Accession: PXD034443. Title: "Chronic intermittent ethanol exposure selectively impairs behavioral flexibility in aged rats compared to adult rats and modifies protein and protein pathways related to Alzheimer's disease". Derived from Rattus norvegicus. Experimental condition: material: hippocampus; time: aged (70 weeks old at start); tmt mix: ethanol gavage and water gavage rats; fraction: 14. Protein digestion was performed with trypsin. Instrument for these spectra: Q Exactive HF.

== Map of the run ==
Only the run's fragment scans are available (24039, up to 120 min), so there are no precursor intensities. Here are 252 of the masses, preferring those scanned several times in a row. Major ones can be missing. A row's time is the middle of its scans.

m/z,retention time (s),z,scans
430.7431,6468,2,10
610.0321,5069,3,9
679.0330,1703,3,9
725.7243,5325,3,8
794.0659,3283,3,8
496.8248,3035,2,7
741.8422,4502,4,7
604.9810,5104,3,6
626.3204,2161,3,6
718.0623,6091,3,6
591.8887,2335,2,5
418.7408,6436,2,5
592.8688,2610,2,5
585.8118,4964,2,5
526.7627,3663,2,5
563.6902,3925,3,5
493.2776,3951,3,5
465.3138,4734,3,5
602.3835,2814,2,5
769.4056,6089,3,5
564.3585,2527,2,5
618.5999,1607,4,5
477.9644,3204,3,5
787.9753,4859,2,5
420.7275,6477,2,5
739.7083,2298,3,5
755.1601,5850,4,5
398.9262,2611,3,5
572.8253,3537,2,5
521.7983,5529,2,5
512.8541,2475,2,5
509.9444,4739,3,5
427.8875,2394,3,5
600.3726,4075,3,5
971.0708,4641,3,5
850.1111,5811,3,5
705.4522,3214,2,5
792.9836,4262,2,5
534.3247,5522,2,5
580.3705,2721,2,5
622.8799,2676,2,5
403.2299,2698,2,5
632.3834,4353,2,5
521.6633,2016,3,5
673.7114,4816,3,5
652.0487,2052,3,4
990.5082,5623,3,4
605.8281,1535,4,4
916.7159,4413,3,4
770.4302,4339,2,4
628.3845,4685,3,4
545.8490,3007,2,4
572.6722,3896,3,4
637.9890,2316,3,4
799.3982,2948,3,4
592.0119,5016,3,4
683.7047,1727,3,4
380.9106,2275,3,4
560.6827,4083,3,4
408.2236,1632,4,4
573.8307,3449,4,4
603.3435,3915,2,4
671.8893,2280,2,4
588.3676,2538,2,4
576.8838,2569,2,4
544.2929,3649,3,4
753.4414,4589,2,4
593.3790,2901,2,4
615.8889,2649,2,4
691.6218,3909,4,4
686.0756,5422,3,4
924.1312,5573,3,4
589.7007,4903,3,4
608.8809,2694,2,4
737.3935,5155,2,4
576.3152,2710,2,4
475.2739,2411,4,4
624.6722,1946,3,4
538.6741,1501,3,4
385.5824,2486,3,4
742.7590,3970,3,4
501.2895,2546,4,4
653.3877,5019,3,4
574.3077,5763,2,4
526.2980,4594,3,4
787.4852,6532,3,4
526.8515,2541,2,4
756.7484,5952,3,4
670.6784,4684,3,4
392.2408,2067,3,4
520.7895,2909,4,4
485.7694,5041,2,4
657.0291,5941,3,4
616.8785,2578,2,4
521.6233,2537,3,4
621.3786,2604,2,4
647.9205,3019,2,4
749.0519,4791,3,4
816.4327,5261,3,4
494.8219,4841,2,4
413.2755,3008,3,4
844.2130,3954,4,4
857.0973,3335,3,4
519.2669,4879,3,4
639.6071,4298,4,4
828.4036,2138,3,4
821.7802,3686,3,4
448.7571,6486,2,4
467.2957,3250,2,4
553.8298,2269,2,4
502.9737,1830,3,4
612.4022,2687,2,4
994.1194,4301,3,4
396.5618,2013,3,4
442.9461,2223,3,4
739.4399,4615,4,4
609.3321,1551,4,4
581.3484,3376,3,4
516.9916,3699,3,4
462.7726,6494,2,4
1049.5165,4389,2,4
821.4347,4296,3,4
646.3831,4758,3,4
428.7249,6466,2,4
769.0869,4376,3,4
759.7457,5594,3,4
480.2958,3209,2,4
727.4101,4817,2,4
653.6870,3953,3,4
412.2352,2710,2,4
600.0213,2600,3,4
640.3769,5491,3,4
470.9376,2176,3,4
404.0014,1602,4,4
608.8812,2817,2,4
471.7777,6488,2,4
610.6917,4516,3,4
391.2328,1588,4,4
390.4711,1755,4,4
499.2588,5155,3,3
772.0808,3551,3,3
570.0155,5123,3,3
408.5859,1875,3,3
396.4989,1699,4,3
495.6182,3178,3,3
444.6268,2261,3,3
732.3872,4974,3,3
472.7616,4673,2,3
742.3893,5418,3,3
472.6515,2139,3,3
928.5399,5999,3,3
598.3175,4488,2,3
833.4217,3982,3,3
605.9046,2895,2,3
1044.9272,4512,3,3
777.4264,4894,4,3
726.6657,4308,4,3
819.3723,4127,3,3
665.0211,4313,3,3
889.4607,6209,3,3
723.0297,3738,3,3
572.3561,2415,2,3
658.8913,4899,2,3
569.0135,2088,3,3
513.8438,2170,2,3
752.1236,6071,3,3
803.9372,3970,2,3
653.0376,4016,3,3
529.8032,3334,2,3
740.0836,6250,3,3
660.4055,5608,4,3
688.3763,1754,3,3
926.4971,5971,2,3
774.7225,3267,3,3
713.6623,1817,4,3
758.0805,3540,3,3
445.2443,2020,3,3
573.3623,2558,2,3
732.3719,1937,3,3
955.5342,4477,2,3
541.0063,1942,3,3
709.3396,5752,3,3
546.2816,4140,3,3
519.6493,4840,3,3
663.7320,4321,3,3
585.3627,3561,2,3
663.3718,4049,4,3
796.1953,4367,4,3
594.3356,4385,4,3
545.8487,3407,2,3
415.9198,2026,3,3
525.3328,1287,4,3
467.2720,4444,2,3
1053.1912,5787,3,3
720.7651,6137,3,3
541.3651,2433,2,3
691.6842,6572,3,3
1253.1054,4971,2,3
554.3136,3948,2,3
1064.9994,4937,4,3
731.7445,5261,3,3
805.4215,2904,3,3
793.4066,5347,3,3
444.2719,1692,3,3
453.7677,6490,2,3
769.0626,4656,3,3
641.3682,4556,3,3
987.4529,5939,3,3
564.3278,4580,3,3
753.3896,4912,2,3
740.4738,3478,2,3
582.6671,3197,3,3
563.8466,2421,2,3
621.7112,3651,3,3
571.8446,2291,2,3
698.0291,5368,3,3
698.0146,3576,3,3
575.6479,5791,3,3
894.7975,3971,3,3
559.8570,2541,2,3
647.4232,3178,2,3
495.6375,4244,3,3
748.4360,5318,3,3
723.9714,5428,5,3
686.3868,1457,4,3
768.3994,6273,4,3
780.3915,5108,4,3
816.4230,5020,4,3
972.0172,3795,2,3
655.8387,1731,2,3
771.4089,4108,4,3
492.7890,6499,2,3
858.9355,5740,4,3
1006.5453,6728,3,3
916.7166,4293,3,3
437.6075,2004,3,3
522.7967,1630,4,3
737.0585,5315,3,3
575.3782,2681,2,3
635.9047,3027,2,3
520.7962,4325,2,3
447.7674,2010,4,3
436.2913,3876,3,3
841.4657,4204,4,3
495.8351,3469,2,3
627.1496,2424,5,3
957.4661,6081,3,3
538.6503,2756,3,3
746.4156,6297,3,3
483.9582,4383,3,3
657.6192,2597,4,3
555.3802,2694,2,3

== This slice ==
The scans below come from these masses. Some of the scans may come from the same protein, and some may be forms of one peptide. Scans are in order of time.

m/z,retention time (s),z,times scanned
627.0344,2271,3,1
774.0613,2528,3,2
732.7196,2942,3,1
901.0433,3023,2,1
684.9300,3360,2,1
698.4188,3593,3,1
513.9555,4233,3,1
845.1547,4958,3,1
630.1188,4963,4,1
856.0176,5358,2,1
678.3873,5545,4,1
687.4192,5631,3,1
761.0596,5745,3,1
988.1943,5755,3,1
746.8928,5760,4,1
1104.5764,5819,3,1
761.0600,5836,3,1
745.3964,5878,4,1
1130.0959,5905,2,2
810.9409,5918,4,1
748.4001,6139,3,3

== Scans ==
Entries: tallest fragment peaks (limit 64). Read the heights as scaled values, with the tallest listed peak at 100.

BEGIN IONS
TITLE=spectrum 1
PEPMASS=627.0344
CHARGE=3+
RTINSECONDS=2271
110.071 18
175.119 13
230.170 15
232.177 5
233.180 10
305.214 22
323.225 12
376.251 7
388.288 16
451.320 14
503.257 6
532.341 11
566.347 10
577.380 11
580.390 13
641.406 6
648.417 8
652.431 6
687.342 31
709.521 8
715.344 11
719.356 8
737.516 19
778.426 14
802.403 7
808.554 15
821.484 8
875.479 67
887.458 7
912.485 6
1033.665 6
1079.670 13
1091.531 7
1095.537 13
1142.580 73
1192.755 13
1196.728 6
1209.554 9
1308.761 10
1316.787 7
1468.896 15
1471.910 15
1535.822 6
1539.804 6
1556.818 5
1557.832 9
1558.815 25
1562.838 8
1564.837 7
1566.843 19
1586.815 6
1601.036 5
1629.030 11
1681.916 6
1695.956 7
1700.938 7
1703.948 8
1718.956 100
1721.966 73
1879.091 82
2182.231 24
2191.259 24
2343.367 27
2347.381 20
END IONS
Proposed sequence: [TMTpro]-K[TMTpro]PSASLPSPSGSR (prob. 99%)
Annotated peaks: y1+ = 175.119, cleaved tag = 305.214, y5+ = 503.257, y7+ = 687.342, a1+ = 709.521, b1+ = 737.516, y9+ = 887.458, b5+ = 1079.670, y12+ = 1142.580, b6+ = 1192.755, precursor+ = 1879.091

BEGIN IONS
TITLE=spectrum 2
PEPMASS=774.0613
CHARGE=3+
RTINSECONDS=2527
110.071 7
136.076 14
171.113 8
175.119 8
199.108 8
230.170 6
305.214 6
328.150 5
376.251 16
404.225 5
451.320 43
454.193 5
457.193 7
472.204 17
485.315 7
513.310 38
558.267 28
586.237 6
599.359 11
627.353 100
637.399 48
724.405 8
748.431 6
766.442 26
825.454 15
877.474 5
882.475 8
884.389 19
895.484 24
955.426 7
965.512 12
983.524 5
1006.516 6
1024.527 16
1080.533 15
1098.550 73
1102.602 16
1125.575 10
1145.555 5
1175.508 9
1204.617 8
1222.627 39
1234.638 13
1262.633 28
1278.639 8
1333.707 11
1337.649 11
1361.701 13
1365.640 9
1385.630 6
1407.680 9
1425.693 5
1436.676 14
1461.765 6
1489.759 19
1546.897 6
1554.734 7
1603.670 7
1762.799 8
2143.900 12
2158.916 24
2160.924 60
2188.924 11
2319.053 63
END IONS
Proposed sequence: [TMTpro]-AHNPTGTDPTEEEWK[TMTpro] (prob. 99%)
Annotated peaks: immonium H = 110.071, internal PT-CO = 171.113, internal PT = 199.108, cleaved tag = 305.214, internal PTE = 328.150, b1+ = 376.251, b5-H2O++ = 404.225, y1+ = 451.320, internal PTEE = 457.193, internal PTGTD = 472.204, a2+ = 485.315, b2+ = 513.310, internal PTEEE = 586.237, a3+ = 599.359, b3+ = 627.353, y2+ = 637.399, b4+ = 724.405, y3-H2O+ = 748.431, y3+ = 766.442, b5+ = 825.454, y4-H2O+ = 877.474, b6+ = 882.475, y4+ = 895.484, b7-H2O+ = 965.512, b7+ = 983.524, y5-H2O+ = 1006.516, y5+ = 1024.527, b8-H2O+ = 1080.533, b8+ = 1098.550, y6+ = 1125.575, y7-H2O+ = 1204.617, y7+ = 1222.627, b10-H2O+ = 1278.639, y8+ = 1337.649, b11-H2O+ = 1407.680, b11+ = 1425.693, b12+ = 1554.734

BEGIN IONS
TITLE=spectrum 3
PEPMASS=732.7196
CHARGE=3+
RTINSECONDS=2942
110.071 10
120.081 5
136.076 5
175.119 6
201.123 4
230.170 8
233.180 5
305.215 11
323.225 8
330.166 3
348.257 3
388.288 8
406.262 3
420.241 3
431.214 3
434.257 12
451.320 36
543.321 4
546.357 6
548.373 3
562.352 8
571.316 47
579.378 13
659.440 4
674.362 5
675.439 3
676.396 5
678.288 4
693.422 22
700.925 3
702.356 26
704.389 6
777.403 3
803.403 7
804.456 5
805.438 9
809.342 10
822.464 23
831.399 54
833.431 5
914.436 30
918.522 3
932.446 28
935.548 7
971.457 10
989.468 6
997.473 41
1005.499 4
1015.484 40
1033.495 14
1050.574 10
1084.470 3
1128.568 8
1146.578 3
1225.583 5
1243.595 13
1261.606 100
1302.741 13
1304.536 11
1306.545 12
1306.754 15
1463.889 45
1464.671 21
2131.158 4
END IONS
Proposed sequence: [TMTpro]-EHMETTLDIENQK[TMTpro] (prob. 99%)
Annotated peaks: immonium H = 110.071, cleaved tag = 305.215, internal TLD = 330.166, a1+ = 406.262, internal TTLD = 431.214, b1+ = 434.257, y1+ = 451.320, a2+ = 543.321, y2-NH3+ = 562.352, b2+ = 571.316, y2+ = 579.378, a3+ = 674.362, y3-NH3+ = 676.396, y3+ = 693.422, b3+ = 702.356, a4+ = 803.403, y4-H2O+ = 804.456, y4-NH3+ = 805.438, y4+ = 822.464, b4+ = 831.399, b5-H2O+ = 914.436, y5-NH3+ = 918.522, b5+ = 932.446, y5+ = 935.548, a6+ = 1005.499, b6-H2O+ = 1015.484, b6+ = 1033.495, y6+ = 1050.574, b7-H2O+ = 1128.568, b7+ = 1146.578, b8-H2O+ = 1243.595, b8+ = 1261.606

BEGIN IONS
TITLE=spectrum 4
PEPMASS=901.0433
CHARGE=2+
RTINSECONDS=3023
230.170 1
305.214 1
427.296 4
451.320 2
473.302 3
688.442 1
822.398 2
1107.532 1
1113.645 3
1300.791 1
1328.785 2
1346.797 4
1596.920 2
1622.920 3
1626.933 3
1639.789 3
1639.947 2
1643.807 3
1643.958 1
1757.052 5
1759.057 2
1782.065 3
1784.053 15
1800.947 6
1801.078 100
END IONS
Proposed sequence: [TMTpro]-LNRPLTLSEK[TMTpro], carrying a sodium ion in place of a proton (+21.982 Da) at an undetermined site (prob. 40%)
Annotated peaks: cleaved tag = 305.214, y1+ = 451.320, b3+ = 688.442, y7+ = 1113.645, precursor+ = 1801.078

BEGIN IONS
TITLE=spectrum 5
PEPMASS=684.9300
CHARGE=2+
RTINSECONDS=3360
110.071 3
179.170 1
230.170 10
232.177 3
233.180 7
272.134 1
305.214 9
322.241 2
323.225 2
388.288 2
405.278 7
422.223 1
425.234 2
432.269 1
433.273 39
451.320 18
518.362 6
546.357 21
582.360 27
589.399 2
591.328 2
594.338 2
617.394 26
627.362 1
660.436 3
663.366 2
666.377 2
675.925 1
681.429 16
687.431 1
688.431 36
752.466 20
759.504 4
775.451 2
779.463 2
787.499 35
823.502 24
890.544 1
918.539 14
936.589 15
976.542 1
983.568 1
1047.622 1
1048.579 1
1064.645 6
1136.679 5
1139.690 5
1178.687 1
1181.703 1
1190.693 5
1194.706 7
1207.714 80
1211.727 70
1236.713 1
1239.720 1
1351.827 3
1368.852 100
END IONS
Proposed sequence: [TMTpro]-QIAAVMK[TMTpro] (prob. 99%)
Annotated peaks: cleaved tag = 305.214, a1+ = 405.278, b1+ = 433.273, y1+ = 451.320, a2+ = 518.362, b2+ = 546.357, y2+ = 582.360, a3+ = 589.399, b3+ = 617.394, a4+ = 660.436, precursor-H2O++ = 675.925, y3+ = 681.429, b4+ = 688.431, y4+ = 752.466, a5+ = 759.504, b5+ = 787.499, y5+ = 823.502, a6+ = 890.544, b6+ = 918.539, y6+ = 936.589, precursor+ = 1368.852

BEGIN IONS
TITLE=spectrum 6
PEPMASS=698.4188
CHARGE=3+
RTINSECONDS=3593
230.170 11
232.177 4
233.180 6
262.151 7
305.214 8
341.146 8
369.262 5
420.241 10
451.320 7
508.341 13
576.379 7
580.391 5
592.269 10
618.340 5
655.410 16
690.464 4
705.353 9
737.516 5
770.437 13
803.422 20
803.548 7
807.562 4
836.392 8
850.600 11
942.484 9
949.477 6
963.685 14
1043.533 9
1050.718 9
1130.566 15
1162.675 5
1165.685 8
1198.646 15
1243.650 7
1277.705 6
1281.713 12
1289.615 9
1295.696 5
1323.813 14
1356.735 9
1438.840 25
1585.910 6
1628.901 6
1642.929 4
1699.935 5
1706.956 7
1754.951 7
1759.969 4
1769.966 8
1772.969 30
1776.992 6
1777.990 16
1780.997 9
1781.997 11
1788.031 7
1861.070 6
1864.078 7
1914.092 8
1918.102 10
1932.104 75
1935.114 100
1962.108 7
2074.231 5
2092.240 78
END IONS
Proposed sequence: [TMTpro]-K[TMTpro]LLSTGDDFGK[TMTpro] (prob. 99%)
Annotated peaks: cleaved tag = 305.214, b1++ = 369.262, y1+ = 451.320, y2+ = 508.341, y3+ = 655.410, b1+ = 737.516, y4+ = 770.437, b2+ = 850.600, y6+ = 942.484, b3+ = 963.685, y7+ = 1043.533, b4+ = 1050.718, y8+ = 1130.566, y9+ = 1243.650, b7+ = 1323.813, y10+ = 1356.735, b8+ = 1438.840, b9+ = 1585.910, b10+ = 1642.929
Apparently also in the isolation window: [TMTpro]-DPTGQPGGELMLGGTDSR, charge 3, m/z 698.01; its peaks: y2+ = 262.151, y6+ = 592.269, b3+ = 618.340, y7+ = 705.353, b5+ = 803.422, y8+ = 836.392, y9+ = 949.477, y13+ = 1289.615

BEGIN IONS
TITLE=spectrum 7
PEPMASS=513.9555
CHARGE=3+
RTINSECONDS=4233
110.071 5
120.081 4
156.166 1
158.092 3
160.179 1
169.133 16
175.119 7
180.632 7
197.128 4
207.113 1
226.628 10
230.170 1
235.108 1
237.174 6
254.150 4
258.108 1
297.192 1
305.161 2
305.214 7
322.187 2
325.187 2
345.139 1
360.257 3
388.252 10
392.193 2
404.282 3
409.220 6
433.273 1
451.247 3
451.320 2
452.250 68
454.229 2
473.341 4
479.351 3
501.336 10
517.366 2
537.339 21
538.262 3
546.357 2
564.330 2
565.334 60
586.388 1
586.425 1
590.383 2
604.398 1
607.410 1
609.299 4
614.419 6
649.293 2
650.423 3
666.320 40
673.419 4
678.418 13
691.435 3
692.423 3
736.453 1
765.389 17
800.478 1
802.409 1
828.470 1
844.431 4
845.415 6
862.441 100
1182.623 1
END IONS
Proposed sequence: [TMTpro]-M[Oxidation]ILPVGAESFR (prob. 99%)
Annotated peaks: immonium F = 120.081, y1-NH3+ = 158.092, internal PV-CO = 169.133, y1+ = 175.119, internal PV = 197.128, internal SF-CO = 207.113, internal SF = 235.108, internal PVG = 254.150, internal GAE = 258.108, y2-NH3+ = 305.161, cleaved tag = 305.214, y2+ = 322.187, internal PVGA = 325.187, internal GAES = 345.139, y3-NH3+ = 392.193, y3+ = 409.220, b1+ = 452.250, internal PVGAE = 454.229, b2-CH4SO+ = 501.336, a2+ = 537.339, y4+ = 538.262, b2+ = 565.334, y5+ = 609.299, b3-CH4SO+ = 614.419, y6-NH3+ = 649.293, a3+ = 650.423, y6+ = 666.320, b3+ = 678.418, y7+ = 765.389, y8-H2O+ = 844.431, y8-NH3+ = 845.415, y8+ = 862.441

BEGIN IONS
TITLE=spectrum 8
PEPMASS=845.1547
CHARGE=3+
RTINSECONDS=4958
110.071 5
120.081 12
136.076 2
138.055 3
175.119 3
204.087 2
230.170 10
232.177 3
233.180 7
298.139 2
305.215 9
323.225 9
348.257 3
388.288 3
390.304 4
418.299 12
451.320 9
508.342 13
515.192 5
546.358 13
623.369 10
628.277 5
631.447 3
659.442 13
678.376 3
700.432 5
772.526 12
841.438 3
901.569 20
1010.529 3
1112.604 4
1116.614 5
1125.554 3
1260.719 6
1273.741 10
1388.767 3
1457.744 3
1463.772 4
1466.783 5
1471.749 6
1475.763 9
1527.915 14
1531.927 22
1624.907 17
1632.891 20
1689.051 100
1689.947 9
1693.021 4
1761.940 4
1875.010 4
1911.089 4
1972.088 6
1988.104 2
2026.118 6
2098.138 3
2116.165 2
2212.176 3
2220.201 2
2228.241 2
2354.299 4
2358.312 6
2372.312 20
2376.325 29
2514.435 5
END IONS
Proposed sequence: [TMTpro]-LQLLEPFDK[TMTpro]W[Dioxidation]DGK[TMTpro] (prob. 90%)
Annotated peaks: immonium F = 120.081, cleaved tag = 305.215, a1+ = 390.304, b1+ = 418.299, y1+ = 451.320, y2+ = 508.342, b2+ = 546.358, y3+ = 623.369, a3+ = 631.447, b3+ = 659.442, b4+ = 772.526, y4+ = 841.438, b5+ = 901.569, internal PFDK[TMTpro]W[Dioxidation] = 1010.529, internal PFDK[TMTpro]W[Dioxidation]D = 1125.554, b8+ = 1260.719, y5+ = 1273.741, y6+ = 1388.767, y8+ = 1632.891, b9+ = 1693.021, y9+ = 1761.940, y10+ = 1875.010, b10+ = 1911.089, y11+ = 1988.104, b11+ = 2026.118, y12-H2O+ = 2098.138, y12+ = 2116.165

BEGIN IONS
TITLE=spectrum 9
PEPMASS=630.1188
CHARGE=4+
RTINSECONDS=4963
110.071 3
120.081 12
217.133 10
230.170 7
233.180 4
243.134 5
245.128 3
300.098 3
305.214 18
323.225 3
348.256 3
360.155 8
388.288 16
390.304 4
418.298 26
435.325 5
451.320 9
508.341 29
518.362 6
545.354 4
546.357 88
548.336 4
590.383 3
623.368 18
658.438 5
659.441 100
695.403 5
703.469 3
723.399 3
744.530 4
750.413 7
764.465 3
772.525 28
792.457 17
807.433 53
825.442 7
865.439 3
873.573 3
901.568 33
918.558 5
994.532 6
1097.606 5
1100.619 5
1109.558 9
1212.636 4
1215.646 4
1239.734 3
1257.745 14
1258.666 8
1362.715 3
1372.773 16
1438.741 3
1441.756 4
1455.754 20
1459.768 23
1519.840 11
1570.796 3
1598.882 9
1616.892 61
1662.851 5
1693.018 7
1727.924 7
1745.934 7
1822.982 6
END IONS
Against scan 8, this peptide measures about 16.00 Da lighter. Recurring here: that scan's b2+, b3+, b4+, b5+, b9+, y1+, y2+ and y3+. Shifted by that mass: that scan's y4+ to 825.442, y5+ to 1257.745, y6+ to 1372.773, y8+ to 1616.892, y9+ to 1745.934.
Proposed sequence: [TMTpro]-LQLLEPFDK[TMTpro]W[Oxidation]DGK[TMTpro] (prob. 90%)
Annotated peaks: immonium F = 120.081, internal PF-CO = 217.133, internal LE = 243.134, internal PF = 245.128, cleaved tag = 305.214, internal PFD = 360.155, a1+ = 390.304, b1+ = 418.298, y1+ = 451.320, y2+ = 508.341, a2+ = 518.362, b2+ = 546.357, internal DK[TMTpro] = 548.336, y3+ = 623.368, b3+ = 659.441, internal FDK[TMTpro] = 695.403, a4+ = 744.530, internal DK[TMTpro]W[Oxidation] = 750.413, b4+ = 772.525, internal PFDK[TMTpro] = 792.457, y4-H2O+ = 807.433, y4+ = 825.442, internal DK[TMTpro]W[Oxidation]D = 865.439, a5+ = 873.573, b5+ = 901.568, internal PFDK[TMTpro]W[Oxidation] = 994.532, internal PFDK[TMTpro]W[Oxidation]D = 1109.558, y5-H2O+ = 1239.734, y5+ = 1257.745, y6+ = 1372.773, y7+ = 1519.840, y8-H2O+ = 1598.882, y8+ = 1616.892, b9+ = 1693.018, y9-H2O+ = 1727.924, y9+ = 1745.934

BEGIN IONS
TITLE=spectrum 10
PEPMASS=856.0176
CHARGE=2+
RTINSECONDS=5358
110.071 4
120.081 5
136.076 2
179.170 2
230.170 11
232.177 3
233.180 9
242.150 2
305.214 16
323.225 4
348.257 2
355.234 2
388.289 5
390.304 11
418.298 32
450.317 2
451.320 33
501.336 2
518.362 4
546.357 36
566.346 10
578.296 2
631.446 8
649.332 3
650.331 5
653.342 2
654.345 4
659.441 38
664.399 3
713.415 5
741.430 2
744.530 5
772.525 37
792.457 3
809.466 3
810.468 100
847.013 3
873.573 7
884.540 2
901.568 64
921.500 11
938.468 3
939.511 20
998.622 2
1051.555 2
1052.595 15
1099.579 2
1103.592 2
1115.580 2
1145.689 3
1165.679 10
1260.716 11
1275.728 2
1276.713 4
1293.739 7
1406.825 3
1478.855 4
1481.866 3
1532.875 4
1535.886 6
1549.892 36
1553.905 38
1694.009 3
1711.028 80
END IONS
Relative to scan 9, this peptide measures about 806.43 Da lighter. Recurring here: scan 9's b1+, b2+, b3+, b4+, b5+ and y1+. Moved by the same mass: that scan's y6+ to 566.346 (y2+ here), y7+ to 713.415 (y3+ here), y8+ to 810.468 (y4+ here), y9+ to 939.511 (y5+ here).
Proposed sequence: [TMTpro]-LQLLEPFDK[TMTpro] (prob. 99%)
Annotated peaks: immonium F = 120.081, internal QL = 242.150, cleaved tag = 305.214, internal QLL = 355.234, a1+ = 390.304, b1+ = 418.298, y1+ = 451.320, a2+ = 518.362, b2+ = 546.357, y2+ = 566.346, a3+ = 631.446, b3+ = 659.441, y3+ = 713.415, a4+ = 744.530, b4+ = 772.525, y4-H2O+ = 792.457, y4+ = 810.468, precursor-H2O++ = 847.013, a5+ = 873.573, b5-NH3+ = 884.540, b5+ = 901.568, y5-H2O+ = 921.500, y5+ = 939.511, b6+ = 998.622, y6+ = 1052.595, b7+ = 1145.689, y7+ = 1165.679, b8+ = 1260.716, y8-H2O+ = 1275.728, y8-NH3+ = 1276.713, y8+ = 1293.739, precursor+ = 1711.028

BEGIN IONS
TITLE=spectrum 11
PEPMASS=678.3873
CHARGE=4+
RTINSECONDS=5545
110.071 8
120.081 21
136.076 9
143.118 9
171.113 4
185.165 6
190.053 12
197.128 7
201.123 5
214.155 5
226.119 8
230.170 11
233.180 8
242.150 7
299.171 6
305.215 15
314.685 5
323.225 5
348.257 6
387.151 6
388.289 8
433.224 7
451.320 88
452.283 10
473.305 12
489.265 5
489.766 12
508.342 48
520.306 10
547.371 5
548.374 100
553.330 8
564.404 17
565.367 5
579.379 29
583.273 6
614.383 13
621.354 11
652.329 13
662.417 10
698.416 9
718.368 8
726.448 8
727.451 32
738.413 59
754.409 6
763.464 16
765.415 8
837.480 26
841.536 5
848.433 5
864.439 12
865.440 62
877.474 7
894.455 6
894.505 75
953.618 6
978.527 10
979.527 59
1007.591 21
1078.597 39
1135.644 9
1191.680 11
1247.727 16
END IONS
Proposed sequence: [TMTpro]-FTANVGIQIVGDDLTVTNPK[TMTpro] (prob. 99%)
Annotated peaks: immonium F = 120.081, internal GI-CO = 143.118, internal GI = 171.113, internal TV = 201.123, internal IQ-CO = 214.155, internal IQ = 242.150, internal GIQ = 299.171, cleaved tag = 305.215, internal VGDD = 387.151, y1+ = 451.320, b1+ = 452.283, y2+ = 548.374, b2+ = 553.330, y3+ = 662.417, b4+ = 738.413, y4+ = 763.464, b5+ = 837.480, b6-NH3+ = 877.474, b6+ = 894.505, b7+ = 1007.591, b8+ = 1135.644

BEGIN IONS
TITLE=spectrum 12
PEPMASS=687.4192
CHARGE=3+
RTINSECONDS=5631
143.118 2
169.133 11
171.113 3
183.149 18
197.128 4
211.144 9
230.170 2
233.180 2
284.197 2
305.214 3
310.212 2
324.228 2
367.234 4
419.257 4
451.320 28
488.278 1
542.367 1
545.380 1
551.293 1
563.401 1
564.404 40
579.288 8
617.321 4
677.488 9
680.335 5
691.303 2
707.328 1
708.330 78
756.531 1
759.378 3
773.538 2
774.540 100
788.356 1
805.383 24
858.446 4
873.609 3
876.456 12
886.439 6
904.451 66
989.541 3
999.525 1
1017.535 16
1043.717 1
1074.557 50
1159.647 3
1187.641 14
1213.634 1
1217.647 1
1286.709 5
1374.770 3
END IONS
Proposed sequence: [TMTpro]-NC[Carbamidomethyl]EPVIGLVPILK[TMTpro] (prob. 99%)
Annotated peaks: internal IG-CO = 143.118, internal PV-CO = 169.133, internal IG = 171.113, internal PI-CO = 183.149, internal PV = 197.128, internal PI = 211.144, internal IGL = 284.197, cleaved tag = 305.214, internal PVI = 310.212, internal PIL = 324.228, internal PVIG = 367.234, b1+ = 419.257, y1+ = 451.320, a2+ = 551.293, y2+ = 564.404, b2+ = 579.288, y3+ = 677.488, a3+ = 680.335, b3-NH3+ = 691.303, b3+ = 708.330, y4-H2O+ = 756.531, y4+ = 774.540, b4-NH3+ = 788.356, b4+ = 805.383, y5+ = 873.609, a5+ = 876.456, b5-H2O+ = 886.439, b5+ = 904.451, a6+ = 989.541, b6-H2O+ = 999.525, b6+ = 1017.535, y7+ = 1043.717, b7+ = 1074.557, a8+ = 1159.647, b8+ = 1187.641, b9+ = 1286.709

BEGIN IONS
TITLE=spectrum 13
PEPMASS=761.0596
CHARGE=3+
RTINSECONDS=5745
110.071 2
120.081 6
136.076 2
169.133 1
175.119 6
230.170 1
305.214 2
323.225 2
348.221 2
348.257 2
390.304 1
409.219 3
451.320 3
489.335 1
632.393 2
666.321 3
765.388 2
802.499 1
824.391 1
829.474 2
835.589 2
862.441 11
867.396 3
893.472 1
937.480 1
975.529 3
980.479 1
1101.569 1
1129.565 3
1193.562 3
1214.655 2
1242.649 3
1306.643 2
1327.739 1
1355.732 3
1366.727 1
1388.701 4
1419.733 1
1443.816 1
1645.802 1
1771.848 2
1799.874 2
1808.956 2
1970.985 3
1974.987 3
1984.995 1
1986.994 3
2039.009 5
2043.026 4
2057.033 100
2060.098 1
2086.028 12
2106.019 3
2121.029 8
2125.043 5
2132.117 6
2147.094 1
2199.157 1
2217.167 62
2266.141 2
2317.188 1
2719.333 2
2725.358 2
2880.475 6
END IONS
Proposed sequence: [TMTpro]-LAM[Oxidation]QEFMILPVGAESFR, carrying a sodium ion in place of a proton (+21.982 Da) at an undetermined site (prob. 40%)
Annotated peaks: immonium F = 120.081, y1+ = 175.119, cleaved tag = 305.214, a1+ = 390.304, y3+ = 409.219, b2+ = 489.335, y6+ = 666.321, y7+ = 765.388, y8+ = 862.441, y9+ = 975.529, b7-CH4SO+ = 1129.565, b7+ = 1193.562, b8-CH4SO+ = 1242.649, b8+ = 1306.643, b9-CH4SO+ = 1355.732, y12+ = 1366.727, b9+ = 1419.733, y14+ = 1645.802, y16-CH4SO+ = 1799.874, b14-CH4SO+ = 1808.956

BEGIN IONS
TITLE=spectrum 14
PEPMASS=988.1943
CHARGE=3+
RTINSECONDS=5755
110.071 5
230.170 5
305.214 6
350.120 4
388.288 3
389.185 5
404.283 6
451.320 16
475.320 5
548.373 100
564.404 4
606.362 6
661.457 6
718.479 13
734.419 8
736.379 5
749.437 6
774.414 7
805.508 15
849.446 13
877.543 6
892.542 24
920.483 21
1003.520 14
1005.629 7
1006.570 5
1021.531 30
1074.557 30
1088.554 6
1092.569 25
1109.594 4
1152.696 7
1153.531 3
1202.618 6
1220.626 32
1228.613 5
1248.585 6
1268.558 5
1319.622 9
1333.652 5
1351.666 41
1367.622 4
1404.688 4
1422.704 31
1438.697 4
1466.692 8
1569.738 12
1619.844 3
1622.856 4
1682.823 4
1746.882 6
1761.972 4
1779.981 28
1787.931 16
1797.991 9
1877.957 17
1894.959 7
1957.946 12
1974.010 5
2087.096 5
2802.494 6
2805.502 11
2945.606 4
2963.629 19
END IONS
Proposed sequence: [TMTpro]-VAMQDATAQMAM[Oxidation]LQFISSGLPK[TMTpro] (prob. 95%)
Annotated peaks: cleaved tag = 305.214, internal MAM[Oxidation] = 350.120, internal M[Oxidation]LQ = 389.185, b1+ = 404.283, y1+ = 451.320, b2+ = 475.320, y2+ = 548.373, b3+ = 606.362, y3+ = 661.457, y4+ = 718.479, b4+ = 734.419, y5+ = 805.508, b5+ = 849.446, y6+ = 892.542, b6+ = 920.483, b7-H2O+ = 1003.520, y7+ = 1005.629, b7+ = 1021.531, b8-H2O+ = 1074.557, b8+ = 1092.569, y8+ = 1152.696, b9-H2O+ = 1202.618, b9+ = 1220.626, b10-H2O+ = 1333.652, b10+ = 1351.666, b11-H2O+ = 1404.688, b11+ = 1422.704, b12+ = 1569.738, b13+ = 1682.823, b14-CH4SO+ = 1746.882, b15+ = 1957.946

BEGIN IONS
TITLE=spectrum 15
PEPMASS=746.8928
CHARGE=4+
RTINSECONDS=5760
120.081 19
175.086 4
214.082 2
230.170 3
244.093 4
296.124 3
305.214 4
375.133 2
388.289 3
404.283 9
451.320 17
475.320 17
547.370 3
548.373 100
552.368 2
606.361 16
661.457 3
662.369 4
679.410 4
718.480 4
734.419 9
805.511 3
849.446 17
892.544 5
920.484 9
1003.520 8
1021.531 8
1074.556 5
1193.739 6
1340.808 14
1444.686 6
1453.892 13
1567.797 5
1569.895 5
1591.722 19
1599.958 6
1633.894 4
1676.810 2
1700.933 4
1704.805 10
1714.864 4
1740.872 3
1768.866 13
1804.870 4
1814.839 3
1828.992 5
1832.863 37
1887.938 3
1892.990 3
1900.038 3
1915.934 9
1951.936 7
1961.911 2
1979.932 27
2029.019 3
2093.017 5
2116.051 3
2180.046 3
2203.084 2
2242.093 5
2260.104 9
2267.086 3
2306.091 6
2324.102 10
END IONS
Proposed sequence: none found

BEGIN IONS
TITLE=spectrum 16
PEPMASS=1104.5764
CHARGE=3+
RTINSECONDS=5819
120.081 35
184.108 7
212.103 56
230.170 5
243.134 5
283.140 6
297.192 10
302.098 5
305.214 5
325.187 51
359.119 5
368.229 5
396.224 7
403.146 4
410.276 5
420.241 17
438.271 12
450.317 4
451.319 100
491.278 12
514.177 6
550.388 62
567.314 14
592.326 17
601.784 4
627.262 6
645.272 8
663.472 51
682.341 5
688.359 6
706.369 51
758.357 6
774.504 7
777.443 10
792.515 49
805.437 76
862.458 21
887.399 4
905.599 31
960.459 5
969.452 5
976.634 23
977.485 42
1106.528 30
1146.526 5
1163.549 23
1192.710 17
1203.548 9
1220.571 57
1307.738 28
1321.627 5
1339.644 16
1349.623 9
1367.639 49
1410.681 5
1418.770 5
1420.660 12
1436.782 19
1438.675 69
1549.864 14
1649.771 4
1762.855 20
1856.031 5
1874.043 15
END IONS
Proposed sequence: [TMTpro]-DATNVGDEGGFAPNILEN[Deamidated]SEALELVK[TMTpro] (prob. 99%)
Annotated peaks: immonium F = 120.081, internal PN-CO = 184.108, internal PN = 212.103, internal LE = 243.134, internal APN = 283.140, internal GDE = 302.098, cleaved tag = 305.214, internal PNI = 325.187, internal GDEG = 359.119, internal APNI = 396.224, internal N[Deamidated]SEA = 403.146, b1+ = 420.241, internal PNIL = 438.271, y1+ = 451.319, b2+ = 491.278, y2+ = 550.388, internal PNILE = 567.314, b3+ = 592.326, y3+ = 663.472, internal PNILEN[Deamidated] = 682.341, b4-H2O+ = 688.359, b4+ = 706.369, y4-H2O+ = 774.504, a5+ = 777.443, y4+ = 792.515, b5+ = 805.437, b6+ = 862.458, y5+ = 905.599, b7-NH3+ = 960.459, y6+ = 976.634, b7+ = 977.485, b8+ = 1106.528, b9-NH3+ = 1146.526, b9+ = 1163.549, y8+ = 1192.710, b10-NH3+ = 1203.548, b10+ = 1220.571, y9+ = 1307.738, a11+ = 1339.644, b11-H2O+ = 1349.623, b11+ = 1367.639, a12+ = 1410.681, y10-H2O+ = 1418.770, b12-H2O+ = 1420.660, y10+ = 1436.782, b12+ = 1438.675, y11+ = 1549.864, b14+ = 1649.771, b15+ = 1762.855, y14-H2O+ = 1856.031, y14+ = 1874.043

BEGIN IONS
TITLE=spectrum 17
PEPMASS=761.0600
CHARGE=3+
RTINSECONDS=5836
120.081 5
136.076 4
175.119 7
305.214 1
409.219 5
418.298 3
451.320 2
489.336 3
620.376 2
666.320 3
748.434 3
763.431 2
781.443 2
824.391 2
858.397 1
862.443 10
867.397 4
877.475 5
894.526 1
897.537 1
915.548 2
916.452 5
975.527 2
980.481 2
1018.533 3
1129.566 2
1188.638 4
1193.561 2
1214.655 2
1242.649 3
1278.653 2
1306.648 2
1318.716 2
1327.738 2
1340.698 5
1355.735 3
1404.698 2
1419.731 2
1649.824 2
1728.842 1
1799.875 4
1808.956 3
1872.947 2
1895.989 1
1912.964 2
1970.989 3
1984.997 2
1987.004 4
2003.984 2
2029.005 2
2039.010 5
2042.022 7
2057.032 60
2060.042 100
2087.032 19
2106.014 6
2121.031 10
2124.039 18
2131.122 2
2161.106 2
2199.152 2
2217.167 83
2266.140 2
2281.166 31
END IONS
Proposed sequence: unassigned

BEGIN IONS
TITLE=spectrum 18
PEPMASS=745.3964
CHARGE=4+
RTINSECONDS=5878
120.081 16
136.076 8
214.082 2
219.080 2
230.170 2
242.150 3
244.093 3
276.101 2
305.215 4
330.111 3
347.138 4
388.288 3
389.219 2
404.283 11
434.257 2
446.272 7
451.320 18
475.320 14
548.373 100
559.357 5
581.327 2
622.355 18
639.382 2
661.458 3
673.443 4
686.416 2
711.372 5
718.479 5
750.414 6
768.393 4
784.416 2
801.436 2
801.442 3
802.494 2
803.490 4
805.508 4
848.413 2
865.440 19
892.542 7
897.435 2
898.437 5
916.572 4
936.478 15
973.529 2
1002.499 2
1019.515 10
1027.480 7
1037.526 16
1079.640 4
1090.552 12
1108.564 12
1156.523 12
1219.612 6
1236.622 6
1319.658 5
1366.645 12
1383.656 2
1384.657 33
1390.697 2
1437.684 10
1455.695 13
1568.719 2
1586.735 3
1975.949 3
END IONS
Compared with scan 14, this peptide measures about 16.00 Da heavier. Recurring here: that scan's b1+, b2+, y1+, y2+, y3+, y4+, y5+ and y6+. Shifted by that mass: scan 14's b3+ to 622.355, b4+ to 750.414, b5+ to 865.440, b6+ to 936.478, b7+ to 1037.526.
Proposed sequence: [TMTpro]-VAM[Oxidation]QDATAQM[Oxidation]AMLQFISSGLPK[TMTpro] (prob. 80%); or [TMTpro]-VAM[Oxidation]QDATAQMAM[Oxidation]LQFISSGLPK[TMTpro] (prob. 20%)
These differ only in where the modification sits.
Annotated peaks for the leading candidate: immonium F = 120.081, internal AM[Oxidation] = 219.080, internal LQ = 242.150, internal QD = 244.093, internal M[Oxidation]Q = 276.101, cleaved tag = 305.215, internal AM[Oxidation]Q = 347.138, internal LQF = 389.219, b1+ = 404.283, y1+ = 451.320, b2+ = 475.320, y2+ = 548.373, b3+ = 622.355, y3+ = 661.458, b4-CH4SO+ = 686.416, y4+ = 718.479, b4+ = 750.414, b5-CH4SO+ = 801.442, y5+ = 805.508, b5-NH3+ = 848.413, b5+ = 865.440, y6+ = 892.542, b6+ = 936.478, b7-CH4SO+ = 973.529, b7-H2O+ = 1019.515, b7+ = 1037.526, b8-H2O+ = 1090.552, b8+ = 1108.564, b9+ = 1236.622, b10-CH4SO+ = 1319.658, b10+ = 1383.656, b11-CH4SO+ = 1390.697, b12-NH3+ = 1568.719

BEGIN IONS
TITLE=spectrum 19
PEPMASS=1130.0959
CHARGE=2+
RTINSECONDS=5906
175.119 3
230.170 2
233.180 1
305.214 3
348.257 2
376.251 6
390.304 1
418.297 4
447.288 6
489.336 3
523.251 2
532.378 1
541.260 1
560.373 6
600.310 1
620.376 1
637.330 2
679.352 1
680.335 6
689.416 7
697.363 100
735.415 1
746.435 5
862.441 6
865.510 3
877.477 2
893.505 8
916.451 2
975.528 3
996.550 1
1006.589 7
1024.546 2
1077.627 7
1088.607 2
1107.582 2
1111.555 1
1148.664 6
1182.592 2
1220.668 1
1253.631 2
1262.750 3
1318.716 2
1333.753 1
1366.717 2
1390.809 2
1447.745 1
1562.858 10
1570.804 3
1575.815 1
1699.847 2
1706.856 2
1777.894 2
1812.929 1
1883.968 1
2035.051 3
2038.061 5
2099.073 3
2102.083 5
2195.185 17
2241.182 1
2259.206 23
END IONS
Proposed sequence: [TMTpro]-LAMQEFM[Oxidation]ILPVGAESFR (prob. 90%)
Annotated peaks: y1+ = 175.119, cleaved tag = 305.214, a1+ = 390.304, b1+ = 418.297, b2+ = 489.336, b3+ = 620.376, y8+ = 862.441, b5+ = 877.477, y9+ = 975.528, a6+ = 996.550, b6+ = 1024.546, y10+ = 1088.607, b7-CH4SO+ = 1107.582, b8-CH4SO+ = 1220.668, y12-CH4SO+ = 1318.716, b9-CH4SO+ = 1333.753, y14-CH4SO+ = 1575.815, y15-CH4SO+ = 1706.856, y16-CH4SO+ = 1777.894

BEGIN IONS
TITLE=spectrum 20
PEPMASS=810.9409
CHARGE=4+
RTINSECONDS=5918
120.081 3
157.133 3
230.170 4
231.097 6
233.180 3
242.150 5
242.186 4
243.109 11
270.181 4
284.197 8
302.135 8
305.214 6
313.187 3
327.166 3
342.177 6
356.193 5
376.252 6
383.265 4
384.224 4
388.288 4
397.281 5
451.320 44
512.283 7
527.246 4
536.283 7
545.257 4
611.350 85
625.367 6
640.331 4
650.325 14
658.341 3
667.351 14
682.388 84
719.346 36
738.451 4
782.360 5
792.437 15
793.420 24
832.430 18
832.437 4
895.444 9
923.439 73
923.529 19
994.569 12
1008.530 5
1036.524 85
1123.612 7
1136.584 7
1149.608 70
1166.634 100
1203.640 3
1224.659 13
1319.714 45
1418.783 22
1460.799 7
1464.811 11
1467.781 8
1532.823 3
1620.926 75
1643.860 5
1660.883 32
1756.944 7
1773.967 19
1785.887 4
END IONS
Proposed sequence: [TMTpro]-AC[Carbamidomethyl]NC[Carbamidomethyl]LLLK[Acetyl]VNQIGSVTEAIQAC[Carbamidomethyl]K[TMTpro] (prob. 90%)
Annotated peaks: internal TE = 231.097, internal QI = 242.150, internal K[Acetyl]V-CO = 242.186, internal NQ = 243.109, internal K[Acetyl]V = 270.181, internal LK[Acetyl] = 284.197, internal TEA = 302.135, cleaved tag = 305.214, internal AIQ = 313.187, internal VNQ = 342.177, internal NQI = 356.193, b1+ = 376.252, internal LK[Acetyl]V = 383.265, internal K[Acetyl]VN = 384.224, internal LLK[Acetyl] = 397.281, y1+ = 451.320, internal K[Acetyl]VNQ = 512.283, b2+ = 536.283, y2+ = 611.350, b3+ = 650.325, y3+ = 682.388, y4-H2O+ = 792.437, y4-NH3+ = 793.420, a5+ = 895.444, b5+ = 923.439, y5+ = 923.529, y6+ = 994.569, a6+ = 1008.530, b6+ = 1036.524, y7+ = 1123.612, b7+ = 1149.608, y8+ = 1224.659, b8+ = 1319.714, b9+ = 1418.783, y11+ = 1467.781, b10+ = 1532.823, b11-NH3+ = 1643.860, b11+ = 1660.883, b12-NH3+ = 1756.944, b12+ = 1773.967

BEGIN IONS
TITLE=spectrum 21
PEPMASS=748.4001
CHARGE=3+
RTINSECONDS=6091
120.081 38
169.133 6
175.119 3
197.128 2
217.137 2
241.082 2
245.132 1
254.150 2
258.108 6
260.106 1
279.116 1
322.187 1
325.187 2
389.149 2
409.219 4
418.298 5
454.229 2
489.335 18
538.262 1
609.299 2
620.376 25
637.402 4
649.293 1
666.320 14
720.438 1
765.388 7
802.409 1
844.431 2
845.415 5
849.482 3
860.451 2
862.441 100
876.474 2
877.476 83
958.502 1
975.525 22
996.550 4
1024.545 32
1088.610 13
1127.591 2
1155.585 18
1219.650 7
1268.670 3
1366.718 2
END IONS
Against scan 19, the neutral mass is about 16.00 Da lighter. The peaks in common include that scan's b2+, b3+, b5+, b6+, y1+, y8+, y9+ and y10+.
Proposed sequence: [TMTpro]-LAMQEFMILPVGAESFR (prob. 99%)
Annotated peaks: immonium F = 120.081, internal PV-CO = 169.133, y1+ = 175.119, internal PV = 197.128, internal MI-CO = 217.137, internal MI = 245.132, internal PVG = 254.150, internal QE = 258.108, internal MQ = 260.106, internal FM = 279.116, y2+ = 322.187, internal PVGA = 325.187, internal MQE = 389.149, y3+ = 409.219, b1+ = 418.298, internal PVGAE = 454.229, b2+ = 489.335, y4+ = 538.262, y5+ = 609.299, b3+ = 620.376, y6-NH3+ = 649.293, y6+ = 666.320, y7+ = 765.388, y8-H2O+ = 844.431, y8-NH3+ = 845.415, a5+ = 849.482, b5-NH3+ = 860.451, y8+ = 862.441, b5+ = 877.476, y9-NH3+ = 958.502, y9+ = 975.525, a6+ = 996.550, b6+ = 1024.545, y10+ = 1088.610, a7+ = 1127.591, b7+ = 1155.585, y11+ = 1219.650, b8+ = 1268.670, y12+ = 1366.718

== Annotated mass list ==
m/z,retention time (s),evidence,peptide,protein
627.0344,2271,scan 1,[TMTpro]-K[TMTpro]PSASLPSPSGSR,Eml1
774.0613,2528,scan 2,[TMTpro]-AHNPTGTDPTEEEWK[TMTpro],Got1
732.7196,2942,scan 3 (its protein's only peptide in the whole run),[TMTpro]-EHMETTLDIENQK[TMTpro],60S ribosomal protein L7a (A0A0G2K6A5) (rests on one peptide)
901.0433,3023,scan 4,"[TMTpro]-LNRPLTLSEK[TMTpro] and a sodium ion in place of a proton (+21.982 Da), position not fixed by the fragments (only a guess)","Aco2, if the peptide is right"
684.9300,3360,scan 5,[TMTpro]-QIAAVMK[TMTpro],Got1
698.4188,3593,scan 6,[TMTpro]-K[TMTpro]LLSTGDDFGK[TMTpro],Eml1
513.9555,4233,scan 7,[TMTpro]-M[Oxidation]ILPVGAESFR,Eno2
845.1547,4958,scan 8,[TMTpro]-LQLLEPFDK[TMTpro]W[Dioxidation]DGK[TMTpro],Aco2
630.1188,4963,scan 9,[TMTpro]-LQLLEPFDK[TMTpro]W[Oxidation]DGK[TMTpro],Aco2
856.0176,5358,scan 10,[TMTpro]-LQLLEPFDK[TMTpro],Aco2
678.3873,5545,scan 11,[TMTpro]-FTANVGIQIVGDDLTVTNPK[TMTpro],Eno2
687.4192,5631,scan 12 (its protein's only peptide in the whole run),[TMTpro]-NC[Carbamidomethyl]EPVIGLVPILK[TMTpro],Mrps7 (rests on one peptide)
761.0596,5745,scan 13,"[TMTpro]-LAM[Oxidation]QEFMILPVGAESFR, carrying a sodium ion in place of a proton (+21.982 Da) at an undetermined site (only a guess)","Eno2, if the peptide is right"
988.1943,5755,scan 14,[TMTpro]-VAMQDATAQMAM[Oxidation]LQFISSGLPK[TMTpro],Aco2
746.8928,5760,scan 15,unassigned,-
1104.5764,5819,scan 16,[TMTpro]-DATNVGDEGGFAPNILEN[Deamidated]SEALELVK[TMTpro],Eno2
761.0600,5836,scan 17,unassigned,-
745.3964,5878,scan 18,[TMTpro]-VAM[Oxidation]QDATAQM[Oxidation]AMLQFISSGLPK[TMTpro] (site uncertain),Aco2
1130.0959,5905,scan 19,[TMTpro]-LAMQEFM[Oxidation]ILPVGAESFR,Eno2
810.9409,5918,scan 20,[TMTpro]-AC[Carbamidomethyl]NC[Carbamidomethyl]LLLK[Acetyl]VNQIGSVTEAIQAC[Carbamidomethyl]K[TMTpro],Eno2
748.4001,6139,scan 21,[TMTpro]-LAMQEFMILPVGAESFR,Eno2

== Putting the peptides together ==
- Scans 1 and 6: 2 peptides of Echinoderm microtubule-associated protein-like 1 (Eml1, Q4V8C3). These scans cover residues 106-118 and 751-761 of its 814 residues.
- Scans 2 and 5: 2 peptides of Aspartate aminotransferase, cytoplasmic (Got1, P13221). These scans cover residues 193-214 of its 413 residues.
- Scans 7, 11, 16, 19, 20 and 21: 5 peptides of Gamma-enolase (Eno2, P07323). These scans cover residues 163-179, 203-228, 307-326 and 336-358 of its 434 residues. Scan 13 may belong here too.
- Scans 8, 9, 10, 14 and 18: 3 peptides of Aconitate hydratase, mitochondrial (Aco2, Q9ER34). These scans cover residues 96-117 and 565-577 of its 780 residues. Scan 4 may belong here too.